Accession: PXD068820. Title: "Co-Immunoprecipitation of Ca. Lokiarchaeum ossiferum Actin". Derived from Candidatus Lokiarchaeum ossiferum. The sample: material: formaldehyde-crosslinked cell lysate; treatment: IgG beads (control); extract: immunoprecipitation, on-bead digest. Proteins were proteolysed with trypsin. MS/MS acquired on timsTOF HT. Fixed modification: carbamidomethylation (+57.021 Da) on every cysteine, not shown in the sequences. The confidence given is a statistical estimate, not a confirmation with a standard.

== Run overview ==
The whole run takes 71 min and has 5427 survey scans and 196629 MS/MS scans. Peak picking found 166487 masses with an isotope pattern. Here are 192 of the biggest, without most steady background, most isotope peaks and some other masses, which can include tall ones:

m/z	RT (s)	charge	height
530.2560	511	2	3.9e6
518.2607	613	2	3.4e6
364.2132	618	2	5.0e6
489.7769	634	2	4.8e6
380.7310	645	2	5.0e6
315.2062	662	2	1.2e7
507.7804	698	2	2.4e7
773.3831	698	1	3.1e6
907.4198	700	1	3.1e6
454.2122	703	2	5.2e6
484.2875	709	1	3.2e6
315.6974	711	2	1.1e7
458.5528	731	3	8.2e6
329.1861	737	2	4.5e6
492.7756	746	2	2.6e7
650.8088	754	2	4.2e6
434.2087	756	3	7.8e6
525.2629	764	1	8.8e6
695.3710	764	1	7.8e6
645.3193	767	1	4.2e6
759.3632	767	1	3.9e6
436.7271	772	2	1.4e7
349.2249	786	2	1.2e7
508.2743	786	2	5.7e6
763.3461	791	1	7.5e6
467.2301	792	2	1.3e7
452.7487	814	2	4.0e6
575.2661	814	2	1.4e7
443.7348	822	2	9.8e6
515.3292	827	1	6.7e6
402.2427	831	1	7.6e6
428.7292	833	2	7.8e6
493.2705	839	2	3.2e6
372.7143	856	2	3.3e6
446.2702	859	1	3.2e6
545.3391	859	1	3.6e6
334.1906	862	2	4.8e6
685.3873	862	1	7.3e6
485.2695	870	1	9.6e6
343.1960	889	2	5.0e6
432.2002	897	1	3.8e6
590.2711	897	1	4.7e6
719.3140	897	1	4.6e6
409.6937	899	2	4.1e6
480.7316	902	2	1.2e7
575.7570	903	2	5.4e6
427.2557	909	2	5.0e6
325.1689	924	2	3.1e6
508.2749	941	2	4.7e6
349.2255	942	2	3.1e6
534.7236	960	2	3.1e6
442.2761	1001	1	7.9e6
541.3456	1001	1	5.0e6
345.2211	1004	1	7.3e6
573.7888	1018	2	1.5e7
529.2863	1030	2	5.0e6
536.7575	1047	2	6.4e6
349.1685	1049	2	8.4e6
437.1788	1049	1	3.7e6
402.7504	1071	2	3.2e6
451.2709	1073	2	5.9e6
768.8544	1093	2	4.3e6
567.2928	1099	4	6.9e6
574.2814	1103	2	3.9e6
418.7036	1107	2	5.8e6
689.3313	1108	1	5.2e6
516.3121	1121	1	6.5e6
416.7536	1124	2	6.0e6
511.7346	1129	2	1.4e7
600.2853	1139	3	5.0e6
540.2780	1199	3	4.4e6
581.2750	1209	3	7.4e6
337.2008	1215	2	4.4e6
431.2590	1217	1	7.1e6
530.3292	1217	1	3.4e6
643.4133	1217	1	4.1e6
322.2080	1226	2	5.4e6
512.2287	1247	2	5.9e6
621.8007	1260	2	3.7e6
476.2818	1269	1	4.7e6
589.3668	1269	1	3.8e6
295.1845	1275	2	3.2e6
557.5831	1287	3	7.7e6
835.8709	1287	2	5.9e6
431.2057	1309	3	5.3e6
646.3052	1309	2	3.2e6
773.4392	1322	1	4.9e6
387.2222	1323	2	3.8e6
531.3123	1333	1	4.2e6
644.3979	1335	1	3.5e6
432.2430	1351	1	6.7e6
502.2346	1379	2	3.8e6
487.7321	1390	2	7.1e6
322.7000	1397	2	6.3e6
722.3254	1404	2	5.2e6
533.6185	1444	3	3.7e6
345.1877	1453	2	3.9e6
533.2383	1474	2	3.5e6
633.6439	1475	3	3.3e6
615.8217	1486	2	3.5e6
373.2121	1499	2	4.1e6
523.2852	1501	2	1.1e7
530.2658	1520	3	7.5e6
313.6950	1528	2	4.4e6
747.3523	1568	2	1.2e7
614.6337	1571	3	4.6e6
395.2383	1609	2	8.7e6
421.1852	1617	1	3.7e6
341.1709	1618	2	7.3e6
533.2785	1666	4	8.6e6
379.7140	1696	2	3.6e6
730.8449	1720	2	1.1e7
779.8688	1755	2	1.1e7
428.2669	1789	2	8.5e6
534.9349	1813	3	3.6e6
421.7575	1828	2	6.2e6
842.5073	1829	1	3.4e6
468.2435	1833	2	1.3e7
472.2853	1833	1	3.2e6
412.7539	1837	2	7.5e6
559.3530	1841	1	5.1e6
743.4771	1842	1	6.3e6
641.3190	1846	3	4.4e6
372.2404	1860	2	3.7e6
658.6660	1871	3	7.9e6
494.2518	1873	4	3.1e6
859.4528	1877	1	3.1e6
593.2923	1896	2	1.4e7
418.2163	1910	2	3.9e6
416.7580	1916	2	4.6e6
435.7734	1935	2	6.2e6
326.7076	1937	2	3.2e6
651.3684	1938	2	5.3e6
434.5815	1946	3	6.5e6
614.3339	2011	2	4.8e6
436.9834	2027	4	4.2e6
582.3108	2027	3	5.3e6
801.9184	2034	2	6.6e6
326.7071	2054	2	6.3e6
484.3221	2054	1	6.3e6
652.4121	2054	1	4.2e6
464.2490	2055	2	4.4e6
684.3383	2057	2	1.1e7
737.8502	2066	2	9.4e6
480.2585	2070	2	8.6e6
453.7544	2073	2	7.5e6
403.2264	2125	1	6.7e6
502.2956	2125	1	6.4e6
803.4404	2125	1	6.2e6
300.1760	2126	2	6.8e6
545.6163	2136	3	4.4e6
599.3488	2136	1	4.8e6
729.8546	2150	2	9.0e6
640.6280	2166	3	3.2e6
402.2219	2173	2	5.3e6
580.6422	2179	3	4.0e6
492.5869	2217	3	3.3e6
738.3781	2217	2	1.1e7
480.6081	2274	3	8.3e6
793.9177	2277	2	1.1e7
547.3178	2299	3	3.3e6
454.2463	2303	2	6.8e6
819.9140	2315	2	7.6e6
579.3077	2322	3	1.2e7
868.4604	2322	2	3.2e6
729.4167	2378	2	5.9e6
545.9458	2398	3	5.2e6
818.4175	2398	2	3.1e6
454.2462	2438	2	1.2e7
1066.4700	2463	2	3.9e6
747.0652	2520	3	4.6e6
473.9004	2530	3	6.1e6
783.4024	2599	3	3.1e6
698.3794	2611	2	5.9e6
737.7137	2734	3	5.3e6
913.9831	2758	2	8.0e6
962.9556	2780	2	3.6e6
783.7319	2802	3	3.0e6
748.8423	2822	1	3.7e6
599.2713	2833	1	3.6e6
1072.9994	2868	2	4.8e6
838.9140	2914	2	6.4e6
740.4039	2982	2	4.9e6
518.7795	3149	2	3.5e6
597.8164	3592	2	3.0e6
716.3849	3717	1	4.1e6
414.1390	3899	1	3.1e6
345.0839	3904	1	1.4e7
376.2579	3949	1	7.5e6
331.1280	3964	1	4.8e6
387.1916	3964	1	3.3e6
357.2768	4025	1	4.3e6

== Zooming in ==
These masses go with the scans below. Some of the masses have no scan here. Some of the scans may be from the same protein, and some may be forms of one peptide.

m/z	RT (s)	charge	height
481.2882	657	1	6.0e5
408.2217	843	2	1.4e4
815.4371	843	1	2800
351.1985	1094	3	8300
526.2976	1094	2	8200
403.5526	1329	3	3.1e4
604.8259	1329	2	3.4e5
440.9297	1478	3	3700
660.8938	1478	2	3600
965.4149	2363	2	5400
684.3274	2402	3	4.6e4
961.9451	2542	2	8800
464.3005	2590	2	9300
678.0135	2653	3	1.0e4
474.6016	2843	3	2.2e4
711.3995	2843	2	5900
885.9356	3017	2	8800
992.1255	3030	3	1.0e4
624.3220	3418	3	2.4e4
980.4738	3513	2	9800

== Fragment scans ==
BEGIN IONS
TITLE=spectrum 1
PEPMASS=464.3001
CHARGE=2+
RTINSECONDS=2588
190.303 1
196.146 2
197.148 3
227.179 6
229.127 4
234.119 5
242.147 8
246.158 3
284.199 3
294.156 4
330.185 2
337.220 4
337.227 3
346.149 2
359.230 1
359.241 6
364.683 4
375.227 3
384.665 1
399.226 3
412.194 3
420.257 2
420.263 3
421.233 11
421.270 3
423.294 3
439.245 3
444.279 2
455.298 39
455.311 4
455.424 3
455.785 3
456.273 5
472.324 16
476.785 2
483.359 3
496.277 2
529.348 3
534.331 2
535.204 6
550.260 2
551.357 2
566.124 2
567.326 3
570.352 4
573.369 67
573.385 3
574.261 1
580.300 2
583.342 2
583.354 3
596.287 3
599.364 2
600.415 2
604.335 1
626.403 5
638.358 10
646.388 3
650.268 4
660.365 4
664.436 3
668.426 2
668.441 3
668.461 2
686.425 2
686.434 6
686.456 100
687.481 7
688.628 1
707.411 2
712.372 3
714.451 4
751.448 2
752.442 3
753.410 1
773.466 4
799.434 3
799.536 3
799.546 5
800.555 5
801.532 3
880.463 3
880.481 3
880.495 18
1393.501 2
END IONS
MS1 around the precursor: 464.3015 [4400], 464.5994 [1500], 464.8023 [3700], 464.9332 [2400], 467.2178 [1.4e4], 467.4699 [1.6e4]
Top candidate: QIITILAR (very strong, 99%)
Source protein: Ribosome maturation protein SDO1 (NEF87_002552, A0ABY6HV81)
Marked peaks: 229.127: y2-NH3, 242.147: b2, 246.158: y2, 337.220: b3-H2O, 359.241: y3, 455.298: prec-H2O 2+, 455.785: prec-NH3 2+, 456.273: b4, 472.324: y4, 551.357: b5-H2O, 573.369: y5, 664.436: b6-H2O, 668.441: y6-H2O, 686.456: y6, 799.536: y7

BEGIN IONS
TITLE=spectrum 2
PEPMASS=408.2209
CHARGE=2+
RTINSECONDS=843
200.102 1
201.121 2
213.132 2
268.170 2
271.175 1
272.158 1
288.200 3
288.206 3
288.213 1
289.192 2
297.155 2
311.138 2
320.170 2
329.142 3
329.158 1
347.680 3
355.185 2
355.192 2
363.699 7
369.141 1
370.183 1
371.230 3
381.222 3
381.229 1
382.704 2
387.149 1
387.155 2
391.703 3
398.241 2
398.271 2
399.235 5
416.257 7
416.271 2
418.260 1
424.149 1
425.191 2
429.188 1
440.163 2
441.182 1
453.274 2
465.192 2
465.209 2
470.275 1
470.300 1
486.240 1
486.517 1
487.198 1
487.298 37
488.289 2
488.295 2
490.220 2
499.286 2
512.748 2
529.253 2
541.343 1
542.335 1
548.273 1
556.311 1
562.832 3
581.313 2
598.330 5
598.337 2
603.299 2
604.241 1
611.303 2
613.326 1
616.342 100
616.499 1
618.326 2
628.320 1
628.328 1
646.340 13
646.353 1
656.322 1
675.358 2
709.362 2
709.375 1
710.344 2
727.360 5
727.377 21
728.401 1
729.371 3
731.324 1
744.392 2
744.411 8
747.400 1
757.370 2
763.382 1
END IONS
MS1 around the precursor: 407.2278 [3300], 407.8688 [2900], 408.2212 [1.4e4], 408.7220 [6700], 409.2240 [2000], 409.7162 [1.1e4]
Top candidate: AQEAQLR (strong, 95%)
Source protein: Ketoisovalerate oxidoreductase subunit VorA (NEF87_002421, A0ABY6HRK0)
Marked peaks: 200.102: b2, 271.175: y2-NH3, 288.200: y2, 329.142: b3, 363.699: y6-H2O 2+, 399.235: y3-NH3, 416.257: y3, 487.298: y4, 598.330: y5-H2O, 727.360: y6-NH3, 744.392: y6

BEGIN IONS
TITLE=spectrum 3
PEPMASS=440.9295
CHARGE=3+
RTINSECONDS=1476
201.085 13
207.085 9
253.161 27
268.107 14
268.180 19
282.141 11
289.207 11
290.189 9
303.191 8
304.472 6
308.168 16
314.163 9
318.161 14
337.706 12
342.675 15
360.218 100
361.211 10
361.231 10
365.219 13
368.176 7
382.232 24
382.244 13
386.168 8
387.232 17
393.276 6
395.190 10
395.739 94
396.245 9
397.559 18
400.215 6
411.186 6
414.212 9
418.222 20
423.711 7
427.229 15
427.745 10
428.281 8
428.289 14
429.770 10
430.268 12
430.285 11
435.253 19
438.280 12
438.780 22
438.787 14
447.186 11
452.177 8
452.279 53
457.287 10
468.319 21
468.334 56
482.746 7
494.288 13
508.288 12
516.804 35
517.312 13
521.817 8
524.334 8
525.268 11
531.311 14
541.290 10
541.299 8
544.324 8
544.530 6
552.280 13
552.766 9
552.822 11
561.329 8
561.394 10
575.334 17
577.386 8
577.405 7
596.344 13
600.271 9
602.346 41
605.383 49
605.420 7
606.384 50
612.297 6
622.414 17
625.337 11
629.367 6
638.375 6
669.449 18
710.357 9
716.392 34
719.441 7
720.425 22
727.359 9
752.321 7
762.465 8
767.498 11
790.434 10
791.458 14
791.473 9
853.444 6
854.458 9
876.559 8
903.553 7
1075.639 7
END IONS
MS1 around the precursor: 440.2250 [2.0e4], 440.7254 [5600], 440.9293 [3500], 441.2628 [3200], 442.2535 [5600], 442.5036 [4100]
Top candidate: IRVVHNALEAAK (very strong, 99%)
Source protein: Ornithine carbamoyltransferase (NEF87_004675, A0ABY6HXZ8)
Marked peaks: 253.161: b2-NH3, 360.218: b6 2+, 387.232: b7-NH3 2+, 395.739: b7 2+, 400.215: y4-H2O, 418.222: y4, 427.229: y8 2+, 435.253: prec-NH3 3+, 452.279: b8 2+, 468.334: b4, 508.288: b9-NH3 2+, 516.804: b9 2+, 531.311: y5, 602.346: y6, 605.383: b5, 716.392: y7, 719.441: b6, 853.444: y8, 903.553: b8

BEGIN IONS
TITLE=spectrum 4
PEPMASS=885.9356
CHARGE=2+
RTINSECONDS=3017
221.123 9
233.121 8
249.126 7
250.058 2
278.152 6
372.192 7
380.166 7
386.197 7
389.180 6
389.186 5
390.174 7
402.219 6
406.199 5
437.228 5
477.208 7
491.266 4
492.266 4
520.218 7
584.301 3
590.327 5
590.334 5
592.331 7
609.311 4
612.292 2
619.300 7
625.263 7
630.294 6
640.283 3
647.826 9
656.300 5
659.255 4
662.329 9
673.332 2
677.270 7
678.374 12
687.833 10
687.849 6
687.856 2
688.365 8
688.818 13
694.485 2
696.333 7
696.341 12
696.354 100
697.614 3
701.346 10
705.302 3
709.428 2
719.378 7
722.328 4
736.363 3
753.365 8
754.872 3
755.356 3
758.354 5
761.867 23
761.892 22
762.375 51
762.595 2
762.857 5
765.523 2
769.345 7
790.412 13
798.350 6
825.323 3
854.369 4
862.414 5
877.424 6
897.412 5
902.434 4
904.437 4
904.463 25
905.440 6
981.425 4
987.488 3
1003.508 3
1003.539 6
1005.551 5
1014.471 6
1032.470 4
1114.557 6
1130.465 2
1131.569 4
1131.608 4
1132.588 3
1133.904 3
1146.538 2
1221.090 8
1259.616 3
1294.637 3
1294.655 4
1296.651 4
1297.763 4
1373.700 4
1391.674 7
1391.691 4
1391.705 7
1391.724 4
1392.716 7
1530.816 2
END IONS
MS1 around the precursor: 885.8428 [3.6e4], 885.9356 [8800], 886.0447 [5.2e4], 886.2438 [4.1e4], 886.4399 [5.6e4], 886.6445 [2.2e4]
Top candidate: TFMPYQVNAEVMAAAK (very strong, 99%)
Source protein: Ornithine carbamoyltransferase (NEF87_004675, A0ABY6HXZ8)
Marked peaks: 249.126: b2, 380.166: b3, 389.186: internal-PYQ, 477.208: b4, 491.266: y5, 590.334: y6, 640.283: b5, 647.826: y12 2+, 673.332: internal-PYQVNA, 687.833: y13-NH3 2+, 696.354: y13 2+, 719.378: y7, 753.365: y14-NH3 2+, 761.867: y14 2+, 790.412: y8, 877.424: prec-NH3 2+, 904.463: y9, 1003.539: y10, 1114.557: y11-NH3, 1131.569: y11, 1294.655: y12, 1373.700: y13-H2O, 1391.705: y13, 1392.716: y13 isotope

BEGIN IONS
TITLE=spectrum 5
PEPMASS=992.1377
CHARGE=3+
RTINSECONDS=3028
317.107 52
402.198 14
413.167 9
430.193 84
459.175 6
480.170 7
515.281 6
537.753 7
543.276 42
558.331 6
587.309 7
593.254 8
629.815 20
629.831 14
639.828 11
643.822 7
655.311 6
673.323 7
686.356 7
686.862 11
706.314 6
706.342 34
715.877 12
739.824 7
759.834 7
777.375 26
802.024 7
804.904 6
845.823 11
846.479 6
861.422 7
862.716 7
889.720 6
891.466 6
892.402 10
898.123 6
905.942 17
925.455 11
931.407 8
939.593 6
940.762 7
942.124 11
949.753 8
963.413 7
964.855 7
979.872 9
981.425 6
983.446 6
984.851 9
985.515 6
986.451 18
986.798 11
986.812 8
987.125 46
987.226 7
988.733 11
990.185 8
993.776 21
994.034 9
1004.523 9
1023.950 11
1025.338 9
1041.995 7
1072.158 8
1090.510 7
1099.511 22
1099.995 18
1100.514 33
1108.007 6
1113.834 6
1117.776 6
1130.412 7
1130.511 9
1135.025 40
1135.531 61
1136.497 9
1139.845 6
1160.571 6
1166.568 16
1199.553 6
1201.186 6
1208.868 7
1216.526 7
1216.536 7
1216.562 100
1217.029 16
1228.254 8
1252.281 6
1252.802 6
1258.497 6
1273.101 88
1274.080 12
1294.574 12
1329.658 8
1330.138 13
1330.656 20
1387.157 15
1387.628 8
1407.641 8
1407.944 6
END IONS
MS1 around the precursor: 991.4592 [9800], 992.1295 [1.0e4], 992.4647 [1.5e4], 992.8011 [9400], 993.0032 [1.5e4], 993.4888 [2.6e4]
Top candidate: NSDILYADSWMSYGIPKDEEEERVK (strong, 90%)
Source protein: Ornithine carbamoyltransferase (NEF87_004675, A0ABY6HXZ8)
Marked peaks: 317.107: b3, 402.198: a4, 413.167: b4-NH3, 430.193: b4, 515.281: a5, 543.276: b5, 629.815: y10 2+, 686.356: y11 2+, 686.862: y11 2+ isotope, 706.342: b6, 777.375: b7, 892.402: b8, 986.451: prec-NH3 3+, 1041.995: y17 2+, 1090.510: y18-H2O 2+, 1099.511: y18 2+, 1135.025: y19 2+, 1135.531: y19 2+ isotope, 1216.562: y20 2+, 1273.101: y21 2+, 1329.658: y22 2+, 1387.157: y23 2+

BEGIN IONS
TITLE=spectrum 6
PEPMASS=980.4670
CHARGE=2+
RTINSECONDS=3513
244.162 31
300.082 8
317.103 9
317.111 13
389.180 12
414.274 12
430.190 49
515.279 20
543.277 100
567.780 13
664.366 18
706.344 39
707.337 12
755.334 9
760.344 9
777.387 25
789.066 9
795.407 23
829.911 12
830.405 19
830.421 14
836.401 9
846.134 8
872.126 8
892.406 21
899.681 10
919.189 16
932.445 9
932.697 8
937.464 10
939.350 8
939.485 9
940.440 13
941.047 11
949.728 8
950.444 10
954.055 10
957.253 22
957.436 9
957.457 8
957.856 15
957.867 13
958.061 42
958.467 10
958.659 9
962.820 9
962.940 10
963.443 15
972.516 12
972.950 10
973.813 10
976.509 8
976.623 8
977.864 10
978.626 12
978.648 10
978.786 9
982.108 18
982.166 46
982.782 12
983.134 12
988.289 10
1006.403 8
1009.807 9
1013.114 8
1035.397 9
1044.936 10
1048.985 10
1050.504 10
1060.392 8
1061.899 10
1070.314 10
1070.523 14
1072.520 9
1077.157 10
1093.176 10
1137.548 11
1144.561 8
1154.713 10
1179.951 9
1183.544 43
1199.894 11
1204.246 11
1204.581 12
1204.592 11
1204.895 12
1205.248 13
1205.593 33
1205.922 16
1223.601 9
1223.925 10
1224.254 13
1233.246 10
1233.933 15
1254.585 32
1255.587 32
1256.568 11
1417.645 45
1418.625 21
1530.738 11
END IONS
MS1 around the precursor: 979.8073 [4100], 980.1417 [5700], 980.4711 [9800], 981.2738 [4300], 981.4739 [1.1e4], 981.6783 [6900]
Compared with scan 5, this peptide measures about 1014.47 Da lighter. Shared peaks include that scan's b3, b4, b5, b6, b7 and b8.
Top candidate: NSDILYADSWMSYGIPK (very strong, 99%)
Source protein: Ornithine carbamoyltransferase (NEF87_004675, A0ABY6HXZ8)
Marked peaks: 244.162: y2, 300.082: b3-NH3, 317.111: b3, 414.274: y4, 430.190: b4, 515.279: a5, 543.277: b5, 664.366: y6, 706.344: b6, 760.344: b7-NH3, 777.387: b7, 795.407: y7, 892.406: b8, 1050.504: y9-H2O, 1183.544: y10, 1254.585: y11, 1255.587: y11 isotope, 1417.645: y12, 1530.738: y13

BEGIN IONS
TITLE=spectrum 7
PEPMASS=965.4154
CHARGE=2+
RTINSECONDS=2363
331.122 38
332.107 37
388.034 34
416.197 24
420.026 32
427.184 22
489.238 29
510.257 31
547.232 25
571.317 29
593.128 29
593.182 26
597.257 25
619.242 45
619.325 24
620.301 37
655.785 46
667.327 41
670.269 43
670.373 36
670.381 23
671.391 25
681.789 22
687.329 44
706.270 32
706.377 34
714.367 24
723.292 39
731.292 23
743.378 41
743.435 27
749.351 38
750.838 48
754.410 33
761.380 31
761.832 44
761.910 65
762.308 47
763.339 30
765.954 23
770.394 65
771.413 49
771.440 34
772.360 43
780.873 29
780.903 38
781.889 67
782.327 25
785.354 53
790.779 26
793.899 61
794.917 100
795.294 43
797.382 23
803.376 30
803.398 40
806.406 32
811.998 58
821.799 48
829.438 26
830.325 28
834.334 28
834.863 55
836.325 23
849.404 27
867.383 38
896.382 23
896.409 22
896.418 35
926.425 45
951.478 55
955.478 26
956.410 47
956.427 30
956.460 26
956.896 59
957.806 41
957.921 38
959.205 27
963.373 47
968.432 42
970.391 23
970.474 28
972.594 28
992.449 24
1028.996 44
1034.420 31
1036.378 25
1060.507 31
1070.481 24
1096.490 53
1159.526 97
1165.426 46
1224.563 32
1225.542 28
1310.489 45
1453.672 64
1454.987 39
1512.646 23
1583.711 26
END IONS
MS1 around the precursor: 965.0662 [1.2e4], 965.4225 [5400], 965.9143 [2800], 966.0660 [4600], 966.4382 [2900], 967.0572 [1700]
Top candidate: CTSEDLQEAFETTNER (strong, 90%)
Source protein: Ribosome maturation protein SDO1 (NEF87_002552, A0ABY6HV81)
Marked peaks: 593.182: b5, 620.301: y5, 706.270: b6, 749.351: y6, 834.334: b7, 834.863: y14 2+, 896.409: y7, 956.410: prec-H2O 2+, 956.896: prec-NH3 2+, 963.373: b8, 1034.420: b9, 1096.490: y9, 1224.563: y10

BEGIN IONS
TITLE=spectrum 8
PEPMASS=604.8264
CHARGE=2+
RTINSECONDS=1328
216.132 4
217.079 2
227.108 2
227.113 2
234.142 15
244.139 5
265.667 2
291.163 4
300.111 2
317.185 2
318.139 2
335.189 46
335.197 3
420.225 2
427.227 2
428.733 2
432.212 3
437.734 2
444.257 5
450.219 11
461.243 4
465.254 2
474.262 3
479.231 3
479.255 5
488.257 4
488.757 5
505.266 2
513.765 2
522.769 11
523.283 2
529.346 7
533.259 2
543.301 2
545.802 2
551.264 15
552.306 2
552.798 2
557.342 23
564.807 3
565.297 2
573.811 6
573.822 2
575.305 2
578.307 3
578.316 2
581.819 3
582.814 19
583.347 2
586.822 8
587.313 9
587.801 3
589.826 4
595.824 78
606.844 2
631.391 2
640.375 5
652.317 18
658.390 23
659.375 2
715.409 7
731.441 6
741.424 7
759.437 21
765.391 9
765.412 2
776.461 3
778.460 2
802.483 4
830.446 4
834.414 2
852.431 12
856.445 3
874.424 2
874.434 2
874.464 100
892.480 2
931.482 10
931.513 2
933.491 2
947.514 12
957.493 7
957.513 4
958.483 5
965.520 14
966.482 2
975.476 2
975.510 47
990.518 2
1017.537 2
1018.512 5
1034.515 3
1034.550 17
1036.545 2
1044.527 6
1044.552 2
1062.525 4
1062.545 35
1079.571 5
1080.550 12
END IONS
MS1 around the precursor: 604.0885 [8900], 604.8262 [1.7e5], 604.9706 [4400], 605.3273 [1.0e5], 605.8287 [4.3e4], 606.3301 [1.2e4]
Top candidate: SRISITTDTSK (moderate, 75%); alternatively another sequence or form (very weak, 25%)
Marked peaks: 216.132: y2-H2O, 227.113: b2-NH3, 234.142: y2, 244.139: b2, 317.185: y3-H2O, 335.189: y3, 427.227: b4-NH3, 428.733: b8-H2O 2+, 432.212: y4-H2O, 437.734: b8 2+, 444.257: b4, 450.219: y4, 474.262: y9-H2O 2+, 479.255: b9-H2O 2+, 488.257: b9 2+, 488.757: b9 2+ isotope, 522.769: b10-H2O 2+, 529.346: a5, 533.259: y5-H2O, 551.264: y5, 552.306: y10-H2O 2+, 552.798: y10-NH3 2+, 557.342: b5, 595.824: prec-H2O 2+, 640.375: b6-H2O, 652.317: y6, 658.390: b6, 731.441: a7, 741.424: b7-H2O, 759.437: b7, 765.391: y7, 834.414: y8-H2O, 852.431: y8, 856.445: b8-H2O, 874.464: b8, 947.514: y9-H2O, 957.493: b9-H2O, 958.483: b9-NH3, 965.520: y9, 975.510: b9, 1034.550: a10, 1044.527: b10-H2O, 1062.545: b10

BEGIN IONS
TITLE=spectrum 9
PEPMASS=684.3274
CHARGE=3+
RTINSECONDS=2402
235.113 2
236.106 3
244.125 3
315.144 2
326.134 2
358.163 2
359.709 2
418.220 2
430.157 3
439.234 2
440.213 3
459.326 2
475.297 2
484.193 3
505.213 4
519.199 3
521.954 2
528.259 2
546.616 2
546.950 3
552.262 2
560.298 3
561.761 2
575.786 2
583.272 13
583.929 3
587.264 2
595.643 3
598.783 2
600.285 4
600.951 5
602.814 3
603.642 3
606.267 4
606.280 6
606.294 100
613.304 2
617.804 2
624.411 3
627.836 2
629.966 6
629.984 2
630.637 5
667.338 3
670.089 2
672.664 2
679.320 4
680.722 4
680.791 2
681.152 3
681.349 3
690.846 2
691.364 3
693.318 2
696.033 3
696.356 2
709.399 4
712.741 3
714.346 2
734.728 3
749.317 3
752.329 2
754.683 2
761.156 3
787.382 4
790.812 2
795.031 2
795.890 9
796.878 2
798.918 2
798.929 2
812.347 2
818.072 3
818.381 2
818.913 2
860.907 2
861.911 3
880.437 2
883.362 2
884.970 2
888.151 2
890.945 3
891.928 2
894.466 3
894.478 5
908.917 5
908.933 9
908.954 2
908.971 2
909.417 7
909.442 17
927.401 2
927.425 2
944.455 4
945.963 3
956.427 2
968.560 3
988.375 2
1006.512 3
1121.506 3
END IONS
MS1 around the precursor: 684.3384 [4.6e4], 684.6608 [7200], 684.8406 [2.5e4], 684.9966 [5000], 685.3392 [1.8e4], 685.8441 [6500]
Top candidate: YAPEQEVIDECEEIAKK (strong, 90%)
Source protein: Ornithine carbamoyltransferase (NEF87_004675, A0ABY6HXZ8)
Marked peaks: 439.234: y7 2+, 459.326: y4, 552.262: y9-H2O 2+, 606.294: y15 3+, 617.804: y10 2+, 667.338: y11 2+, 787.382: y13-NH3 2+, 795.890: y13 2+, 908.933: y15 2+, 944.455: y16 2+, 1121.506: y9

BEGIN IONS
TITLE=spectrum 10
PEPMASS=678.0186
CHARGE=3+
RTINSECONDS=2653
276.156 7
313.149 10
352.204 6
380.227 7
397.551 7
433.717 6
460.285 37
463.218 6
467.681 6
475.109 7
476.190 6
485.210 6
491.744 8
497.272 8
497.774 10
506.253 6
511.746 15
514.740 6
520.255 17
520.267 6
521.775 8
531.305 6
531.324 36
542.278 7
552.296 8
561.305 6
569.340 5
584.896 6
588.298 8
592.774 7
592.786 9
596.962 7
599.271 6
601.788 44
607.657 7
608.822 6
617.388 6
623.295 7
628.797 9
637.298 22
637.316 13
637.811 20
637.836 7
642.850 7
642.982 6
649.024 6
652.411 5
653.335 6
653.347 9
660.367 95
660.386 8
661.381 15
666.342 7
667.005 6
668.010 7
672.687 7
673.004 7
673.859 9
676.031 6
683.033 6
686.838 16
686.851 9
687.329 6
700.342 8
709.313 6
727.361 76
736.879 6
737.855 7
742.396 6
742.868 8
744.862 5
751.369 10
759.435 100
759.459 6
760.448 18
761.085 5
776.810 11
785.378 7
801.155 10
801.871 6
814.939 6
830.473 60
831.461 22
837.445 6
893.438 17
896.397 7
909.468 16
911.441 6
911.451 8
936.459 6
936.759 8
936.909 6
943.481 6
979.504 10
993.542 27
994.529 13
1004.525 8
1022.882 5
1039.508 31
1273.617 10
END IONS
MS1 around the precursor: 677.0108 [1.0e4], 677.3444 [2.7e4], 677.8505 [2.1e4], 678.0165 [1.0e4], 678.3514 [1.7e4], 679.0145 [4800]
Top candidate: KPSDLGEPSQYAVEALATR (strong, 90%)
Source protein: Iron-sulfur flavoprotein (NEF87_004635, A0ABY6HY48)
Marked peaks: 313.149: internal-PSQ, 380.227: y7 2+, 460.285: y4, 463.218: internal-YAVE, 497.272: y9 2+, 497.774: y9 2+ isotope, 511.746: b10-NH3 2+, 520.255: b10 2+, 531.324: y5, 552.296: y10-H2O 2+, 561.305: y10 2+, 592.786: b11-H2O 2+, 599.271: internal-PSDLGE, 601.788: b11 2+, 628.797: b12-NH3 2+, 637.298: b12 2+, 653.347: y12 2+, 660.367: y6, 686.838: b13 2+, 727.361: b7, 737.855: y14-NH3 2+, 742.396: y7-NH3, 751.369: b14 2+, 759.435: y7, 830.473: y8, 893.438: b9-H2O, 911.451: b9, 943.481: y18-H2O 2+, 993.542: y9, 1039.508: b10, 1273.617: b12

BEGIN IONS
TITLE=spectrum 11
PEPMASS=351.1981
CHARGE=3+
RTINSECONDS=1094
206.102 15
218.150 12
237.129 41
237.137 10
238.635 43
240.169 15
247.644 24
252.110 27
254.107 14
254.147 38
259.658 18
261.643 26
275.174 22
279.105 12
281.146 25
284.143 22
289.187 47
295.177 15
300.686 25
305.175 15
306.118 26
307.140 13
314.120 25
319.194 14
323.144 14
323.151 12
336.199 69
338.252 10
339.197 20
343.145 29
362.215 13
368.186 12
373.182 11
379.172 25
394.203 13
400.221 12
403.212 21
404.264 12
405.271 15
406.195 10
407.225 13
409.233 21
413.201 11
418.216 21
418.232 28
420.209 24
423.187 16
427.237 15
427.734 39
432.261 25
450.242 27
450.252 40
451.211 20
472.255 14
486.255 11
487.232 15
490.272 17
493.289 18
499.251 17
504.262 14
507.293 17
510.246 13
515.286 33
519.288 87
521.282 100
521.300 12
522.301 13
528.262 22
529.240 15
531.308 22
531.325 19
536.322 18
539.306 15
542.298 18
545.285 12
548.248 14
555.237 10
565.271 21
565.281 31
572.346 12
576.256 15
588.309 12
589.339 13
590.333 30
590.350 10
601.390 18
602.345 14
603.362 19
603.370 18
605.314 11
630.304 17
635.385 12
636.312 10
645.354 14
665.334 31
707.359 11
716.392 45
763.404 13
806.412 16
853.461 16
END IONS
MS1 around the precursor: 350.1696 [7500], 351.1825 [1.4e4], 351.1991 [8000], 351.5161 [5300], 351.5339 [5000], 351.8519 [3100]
Compared with scan 3, the neutral mass is about 269.19 Da lighter. Shared peaks include scan 3's y4, y5, y6, y7, y8 and y8 2+. Moved by the same mass: that scan's b6 to 450.242 (b4 here).
Top candidate: VVHNALEAAK (very strong, 99%)
Source protein: Ornithine carbamoyltransferase (NEF87_004675, A0ABY6HXZ8)
Marked peaks: 218.150: y2, 289.187: y3, 323.144: internal-HNA, 336.199: b3, 400.221: y4-H2O, 418.232: y4, 427.237: y8 2+, 450.242: b4, 493.289: a5, 504.262: b5-NH3, 521.282: b5, 531.308: y5, 602.345: y6, 716.392: y7, 763.404: b7, 853.461: y8

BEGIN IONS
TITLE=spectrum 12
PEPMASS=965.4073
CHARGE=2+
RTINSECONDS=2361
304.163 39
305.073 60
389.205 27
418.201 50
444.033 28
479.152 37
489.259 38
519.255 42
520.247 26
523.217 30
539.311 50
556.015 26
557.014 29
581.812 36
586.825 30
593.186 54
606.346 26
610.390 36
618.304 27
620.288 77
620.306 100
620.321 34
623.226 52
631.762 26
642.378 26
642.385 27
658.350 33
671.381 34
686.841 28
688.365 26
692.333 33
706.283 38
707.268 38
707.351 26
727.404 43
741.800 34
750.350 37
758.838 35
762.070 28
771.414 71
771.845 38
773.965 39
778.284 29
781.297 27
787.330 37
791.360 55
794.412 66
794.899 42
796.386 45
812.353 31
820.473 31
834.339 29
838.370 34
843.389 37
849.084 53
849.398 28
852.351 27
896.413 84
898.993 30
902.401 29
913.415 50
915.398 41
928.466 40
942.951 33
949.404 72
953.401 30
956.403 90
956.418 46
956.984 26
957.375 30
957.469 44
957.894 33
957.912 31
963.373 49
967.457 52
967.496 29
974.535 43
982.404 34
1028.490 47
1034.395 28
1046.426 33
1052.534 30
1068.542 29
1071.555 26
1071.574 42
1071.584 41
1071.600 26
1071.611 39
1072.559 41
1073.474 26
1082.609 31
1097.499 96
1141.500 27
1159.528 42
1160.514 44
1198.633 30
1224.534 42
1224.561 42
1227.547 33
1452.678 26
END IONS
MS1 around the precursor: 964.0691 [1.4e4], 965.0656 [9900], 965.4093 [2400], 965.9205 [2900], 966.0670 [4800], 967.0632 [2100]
Same precursor as scan 7 and at about the same time. The peaks in common include scan 7's b5, b6, b7, b8, y5, y7 and y10.
Top candidate: CTSEDLQEAFETTNER (very strong, 99%)
Source protein: Ribosome maturation protein SDO1 (NEF87_002552, A0ABY6HV81)
Marked peaks: 304.163: y2, 418.201: y3, 519.255: y4, 593.186: b5, 620.306: y5, 706.283: b6, 791.360: y13 2+, 834.339: b7, 896.413: y7, 956.403: prec-H2O 2+, 963.373: b8, 967.457: y8, 1034.395: b9, 1224.561: y10, 1452.678: y12

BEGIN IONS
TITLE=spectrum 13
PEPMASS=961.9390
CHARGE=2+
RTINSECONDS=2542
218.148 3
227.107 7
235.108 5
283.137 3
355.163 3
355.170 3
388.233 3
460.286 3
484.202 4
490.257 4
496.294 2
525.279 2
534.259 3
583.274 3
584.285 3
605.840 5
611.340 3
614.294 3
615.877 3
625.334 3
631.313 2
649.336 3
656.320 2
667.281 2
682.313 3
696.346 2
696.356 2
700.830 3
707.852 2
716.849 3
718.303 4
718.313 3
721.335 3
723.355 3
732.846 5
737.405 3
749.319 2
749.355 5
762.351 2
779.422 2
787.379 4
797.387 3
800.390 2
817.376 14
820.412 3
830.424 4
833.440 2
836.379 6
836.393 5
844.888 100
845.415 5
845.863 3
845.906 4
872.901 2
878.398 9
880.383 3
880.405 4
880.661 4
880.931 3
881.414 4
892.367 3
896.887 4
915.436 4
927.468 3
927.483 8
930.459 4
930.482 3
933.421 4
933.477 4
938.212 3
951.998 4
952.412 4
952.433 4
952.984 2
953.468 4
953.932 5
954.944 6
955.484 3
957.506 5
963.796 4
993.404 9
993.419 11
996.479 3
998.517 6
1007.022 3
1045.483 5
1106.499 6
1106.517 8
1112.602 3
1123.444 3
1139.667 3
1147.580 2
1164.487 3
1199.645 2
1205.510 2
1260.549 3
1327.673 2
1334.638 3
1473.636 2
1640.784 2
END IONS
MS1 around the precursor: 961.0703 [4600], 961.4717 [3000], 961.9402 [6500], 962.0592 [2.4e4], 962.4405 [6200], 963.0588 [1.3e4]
Against scan 9, this peptide measures about 128.10 Da lighter. Shifted by that mass, divided by the ion's charge: scan 9's y9 to 993.419 (y8 here), y15 2+ to 844.888 (y14 2+ here), y16 2+ to 880.405 (y15 2+ here).
Top candidate: YAPEQEVIDECEEIAK (very strong, 99%)
Source protein: Ornithine carbamoyltransferase (NEF87_004675, A0ABY6HXZ8)
Marked peaks: 218.148: y2, 235.108: b2, 355.163: internal-PEQ, 484.202: internal-PEQE, 583.274: internal-PEQEV, 696.356: internal-PEQEVI, 718.303: b6, 749.355: y6, 817.376: b7, 836.379: y14-NH3 2+, 844.888: y14 2+, 878.398: y7, 880.405: y15 2+, 930.459: b8, 993.419: y8, 1045.483: b9, 1106.499: y9, 1334.638: y11

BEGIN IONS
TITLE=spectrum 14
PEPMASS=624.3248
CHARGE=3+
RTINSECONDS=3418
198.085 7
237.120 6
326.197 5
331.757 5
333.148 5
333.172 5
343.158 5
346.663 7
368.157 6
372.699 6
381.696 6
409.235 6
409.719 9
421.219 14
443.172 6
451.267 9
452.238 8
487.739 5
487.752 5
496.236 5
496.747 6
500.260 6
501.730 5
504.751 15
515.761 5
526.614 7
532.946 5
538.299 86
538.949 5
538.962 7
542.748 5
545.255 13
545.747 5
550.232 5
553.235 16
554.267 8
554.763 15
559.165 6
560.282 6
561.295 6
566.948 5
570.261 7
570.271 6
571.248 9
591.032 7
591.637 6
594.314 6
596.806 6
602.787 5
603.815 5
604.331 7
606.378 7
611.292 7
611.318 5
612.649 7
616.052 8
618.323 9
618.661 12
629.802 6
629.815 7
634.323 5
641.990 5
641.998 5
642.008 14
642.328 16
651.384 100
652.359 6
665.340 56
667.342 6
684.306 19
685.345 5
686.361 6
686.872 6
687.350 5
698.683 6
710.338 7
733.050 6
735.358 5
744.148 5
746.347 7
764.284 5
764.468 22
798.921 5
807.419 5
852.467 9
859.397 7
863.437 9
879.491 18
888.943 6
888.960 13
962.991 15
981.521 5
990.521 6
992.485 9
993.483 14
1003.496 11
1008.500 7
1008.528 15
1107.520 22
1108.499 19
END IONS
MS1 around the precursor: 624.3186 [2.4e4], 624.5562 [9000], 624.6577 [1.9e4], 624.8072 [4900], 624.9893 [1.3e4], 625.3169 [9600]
Top candidate: TYRPFPTEDILSYIR (very strong, 99%)
Source protein: Ketoisovalerate oxidoreductase subunit VorA (NEF87_002421, A0ABY6HRK0)
Marked peaks: 237.120: a2, 326.197: y5 2+, 333.172: b5 2+, 372.699: b6-H2O 2+, 381.696: b6 2+, 421.219: b3, 451.267: y3, 487.739: b8-H2O 2+, 496.747: b8 2+, 500.260: b4-H2O, 538.299: y4, 545.255: b9-H2O 2+, 545.747: b9-NH3 2+, 554.267: b9 2+, 603.815: y10 2+, 618.323: prec-H2O 3+, 618.661: prec-NH3 3+, 651.384: y5, 665.340: b5, 667.342: b11 2+, 764.468: y6, 863.437: b7, 879.491: y7, 990.521: y8-H2O, 992.485: b8, 1008.528: y8, 1107.520: b9

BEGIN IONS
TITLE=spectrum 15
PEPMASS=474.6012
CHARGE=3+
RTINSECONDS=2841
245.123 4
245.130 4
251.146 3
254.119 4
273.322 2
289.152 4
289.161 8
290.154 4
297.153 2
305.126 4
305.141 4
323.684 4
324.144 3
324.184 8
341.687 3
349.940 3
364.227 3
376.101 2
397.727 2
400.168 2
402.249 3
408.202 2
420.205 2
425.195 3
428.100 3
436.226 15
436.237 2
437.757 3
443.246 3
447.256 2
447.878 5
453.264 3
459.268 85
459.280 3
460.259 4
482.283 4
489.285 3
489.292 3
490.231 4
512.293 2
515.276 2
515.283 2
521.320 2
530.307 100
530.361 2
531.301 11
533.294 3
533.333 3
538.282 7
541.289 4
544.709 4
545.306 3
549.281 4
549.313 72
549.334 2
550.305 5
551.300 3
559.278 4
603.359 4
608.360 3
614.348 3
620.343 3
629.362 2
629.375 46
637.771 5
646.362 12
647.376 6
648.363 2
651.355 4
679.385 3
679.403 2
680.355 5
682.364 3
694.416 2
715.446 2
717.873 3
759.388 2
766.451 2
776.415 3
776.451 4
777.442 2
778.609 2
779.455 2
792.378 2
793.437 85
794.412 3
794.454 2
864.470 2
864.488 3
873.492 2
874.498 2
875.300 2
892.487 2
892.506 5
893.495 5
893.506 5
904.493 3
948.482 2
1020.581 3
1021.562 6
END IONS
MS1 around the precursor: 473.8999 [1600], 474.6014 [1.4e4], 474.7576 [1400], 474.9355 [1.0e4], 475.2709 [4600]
Top candidate: NAHIIPFVAGIGGR (very strong, 99%)
Source protein: Ketoisovalerate oxidoreductase subunit VorA (NEF87_002421, A0ABY6HRK0)
Marked peaks: 245.130: internal-PF, 289.161: y3, 305.141: b3-H2O, 323.684: b6 2+, 402.249: y4, 436.226: b4, 437.757: b8-H2O 2+, 459.268: y5, 482.283: b9 2+, 521.320: a5, 530.307: y6, 531.301: b5-H2O, 549.313: b5, 629.375: y7, 646.362: b6, 776.415: b7-NH3, 776.451: y8, 793.437: b7, 873.492: y9, 874.498: b8-H2O, 892.506: b8, 893.506: b8 isotope, 1020.581: b10

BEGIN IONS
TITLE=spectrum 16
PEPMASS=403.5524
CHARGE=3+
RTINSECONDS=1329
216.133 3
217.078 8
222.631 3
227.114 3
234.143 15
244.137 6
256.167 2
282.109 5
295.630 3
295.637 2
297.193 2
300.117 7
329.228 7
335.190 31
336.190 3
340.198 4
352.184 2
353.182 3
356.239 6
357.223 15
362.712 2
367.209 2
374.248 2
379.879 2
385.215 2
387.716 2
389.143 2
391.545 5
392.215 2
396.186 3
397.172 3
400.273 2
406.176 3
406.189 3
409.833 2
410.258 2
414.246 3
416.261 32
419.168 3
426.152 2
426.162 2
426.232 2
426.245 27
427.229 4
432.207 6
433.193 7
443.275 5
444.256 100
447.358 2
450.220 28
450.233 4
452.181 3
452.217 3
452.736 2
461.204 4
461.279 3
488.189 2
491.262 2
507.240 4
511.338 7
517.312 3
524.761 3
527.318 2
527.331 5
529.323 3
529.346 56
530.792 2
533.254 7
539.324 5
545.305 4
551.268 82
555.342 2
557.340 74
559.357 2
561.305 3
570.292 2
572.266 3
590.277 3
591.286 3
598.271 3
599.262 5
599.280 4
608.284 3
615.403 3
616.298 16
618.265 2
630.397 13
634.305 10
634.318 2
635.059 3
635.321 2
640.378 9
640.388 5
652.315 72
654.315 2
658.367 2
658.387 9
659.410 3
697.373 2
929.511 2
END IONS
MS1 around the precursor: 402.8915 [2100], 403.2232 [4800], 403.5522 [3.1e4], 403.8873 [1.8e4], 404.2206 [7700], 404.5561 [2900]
Top candidate: SRISITTDTSK (moderate, 75%); alternatively another sequence or form (very weak, 25%)
Marked peaks: 216.133: y2-H2O, 222.631: b4 2+, 227.114: b2-NH3, 234.143: y2, 244.137: b2, 329.228: a3, 335.190: y3, 340.198: b3-NH3, 357.223: b3, 416.261: a4, 426.245: b4-H2O, 427.229: b4-NH3, 432.207: y4-H2O, 433.193: y4-NH3, 444.256: b4, 450.220: y4, 529.346: a5, 533.254: y5-H2O, 539.324: b5-H2O, 551.268: y5, 557.340: b5, 561.305: y10 2+, 634.305: y6-H2O, 640.378: b6-H2O, 652.315: y6, 658.387: b6

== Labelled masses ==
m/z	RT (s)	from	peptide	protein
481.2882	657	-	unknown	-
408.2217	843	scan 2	AQEAQLR	Ketoisovalerate oxidoreductase subunit VorA (A0ABY6HRK0)
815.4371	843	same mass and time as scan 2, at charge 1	AQEAQLR	Ketoisovalerate oxidoreductase subunit VorA (A0ABY6HRK0)
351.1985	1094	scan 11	VVHNALEAAK	Ornithine carbamoyltransferase (A0ABY6HXZ8)
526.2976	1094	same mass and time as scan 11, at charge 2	VVHNALEAAK	Ornithine carbamoyltransferase (A0ABY6HXZ8)
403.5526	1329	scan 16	SRISITTDTSK (uncertain)	-
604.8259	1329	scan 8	SRISITTDTSK (uncertain)	-
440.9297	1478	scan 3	IRVVHNALEAAK	Ornithine carbamoyltransferase (A0ABY6HXZ8)
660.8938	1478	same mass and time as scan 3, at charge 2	IRVVHNALEAAK	Ornithine carbamoyltransferase (A0ABY6HXZ8)
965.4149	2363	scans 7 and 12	CTSEDLQEAFETTNER	Ribosome maturation protein SDO1 (A0ABY6HV81)
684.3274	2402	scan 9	YAPEQEVIDECEEIAKK	Ornithine carbamoyltransferase (A0ABY6HXZ8)
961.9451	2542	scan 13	YAPEQEVIDECEEIAK	Ornithine carbamoyltransferase (A0ABY6HXZ8)
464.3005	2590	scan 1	QIITILAR	Ribosome maturation protein SDO1 (A0ABY6HV81)
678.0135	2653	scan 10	KPSDLGEPSQYAVEALATR	Iron-sulfur flavoprotein (A0ABY6HY48)
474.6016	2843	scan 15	NAHIIPFVAGIGGR	Ketoisovalerate oxidoreductase subunit VorA (A0ABY6HRK0)
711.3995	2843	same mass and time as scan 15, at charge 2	NAHIIPFVAGIGGR	Ketoisovalerate oxidoreductase subunit VorA (A0ABY6HRK0)
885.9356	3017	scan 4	TFMPYQVNAEVMAAAK	Ornithine carbamoyltransferase (A0ABY6HXZ8)
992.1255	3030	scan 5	NSDILYADSWMSYGIPKDEEEERVK	Ornithine carbamoyltransferase (A0ABY6HXZ8)
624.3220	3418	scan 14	TYRPFPTEDILSYIR	Ketoisovalerate oxidoreductase subunit VorA (A0ABY6HRK0)
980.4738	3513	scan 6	NSDILYADSWMSYGIPK	Ornithine carbamoyltransferase (A0ABY6HXZ8)

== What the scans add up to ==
- Scans 1, 7 and 12: 2 peptides of Ribosome maturation protein SDO1 (NEF87_002552, A0ABY6HV81). These scans cover residues 90-105 and 134-141 of its 264 residues.
- Scans 2, 14 and 15: 3 peptides of Ketoisovalerate oxidoreductase subunit VorA (NEF87_002421, A0ABY6HRK0). These scans cover residues 234-240, 308-322 and 360-373 of its 430 residues.
- Scans 3, 4, 5, 6, 9, 11 and 13: 7 peptides of Ornithine carbamoyltransferase (NEF87_004675, A0ABY6HXZ8). These scans cover residues 189-205 and 210-262 of its 314 residues.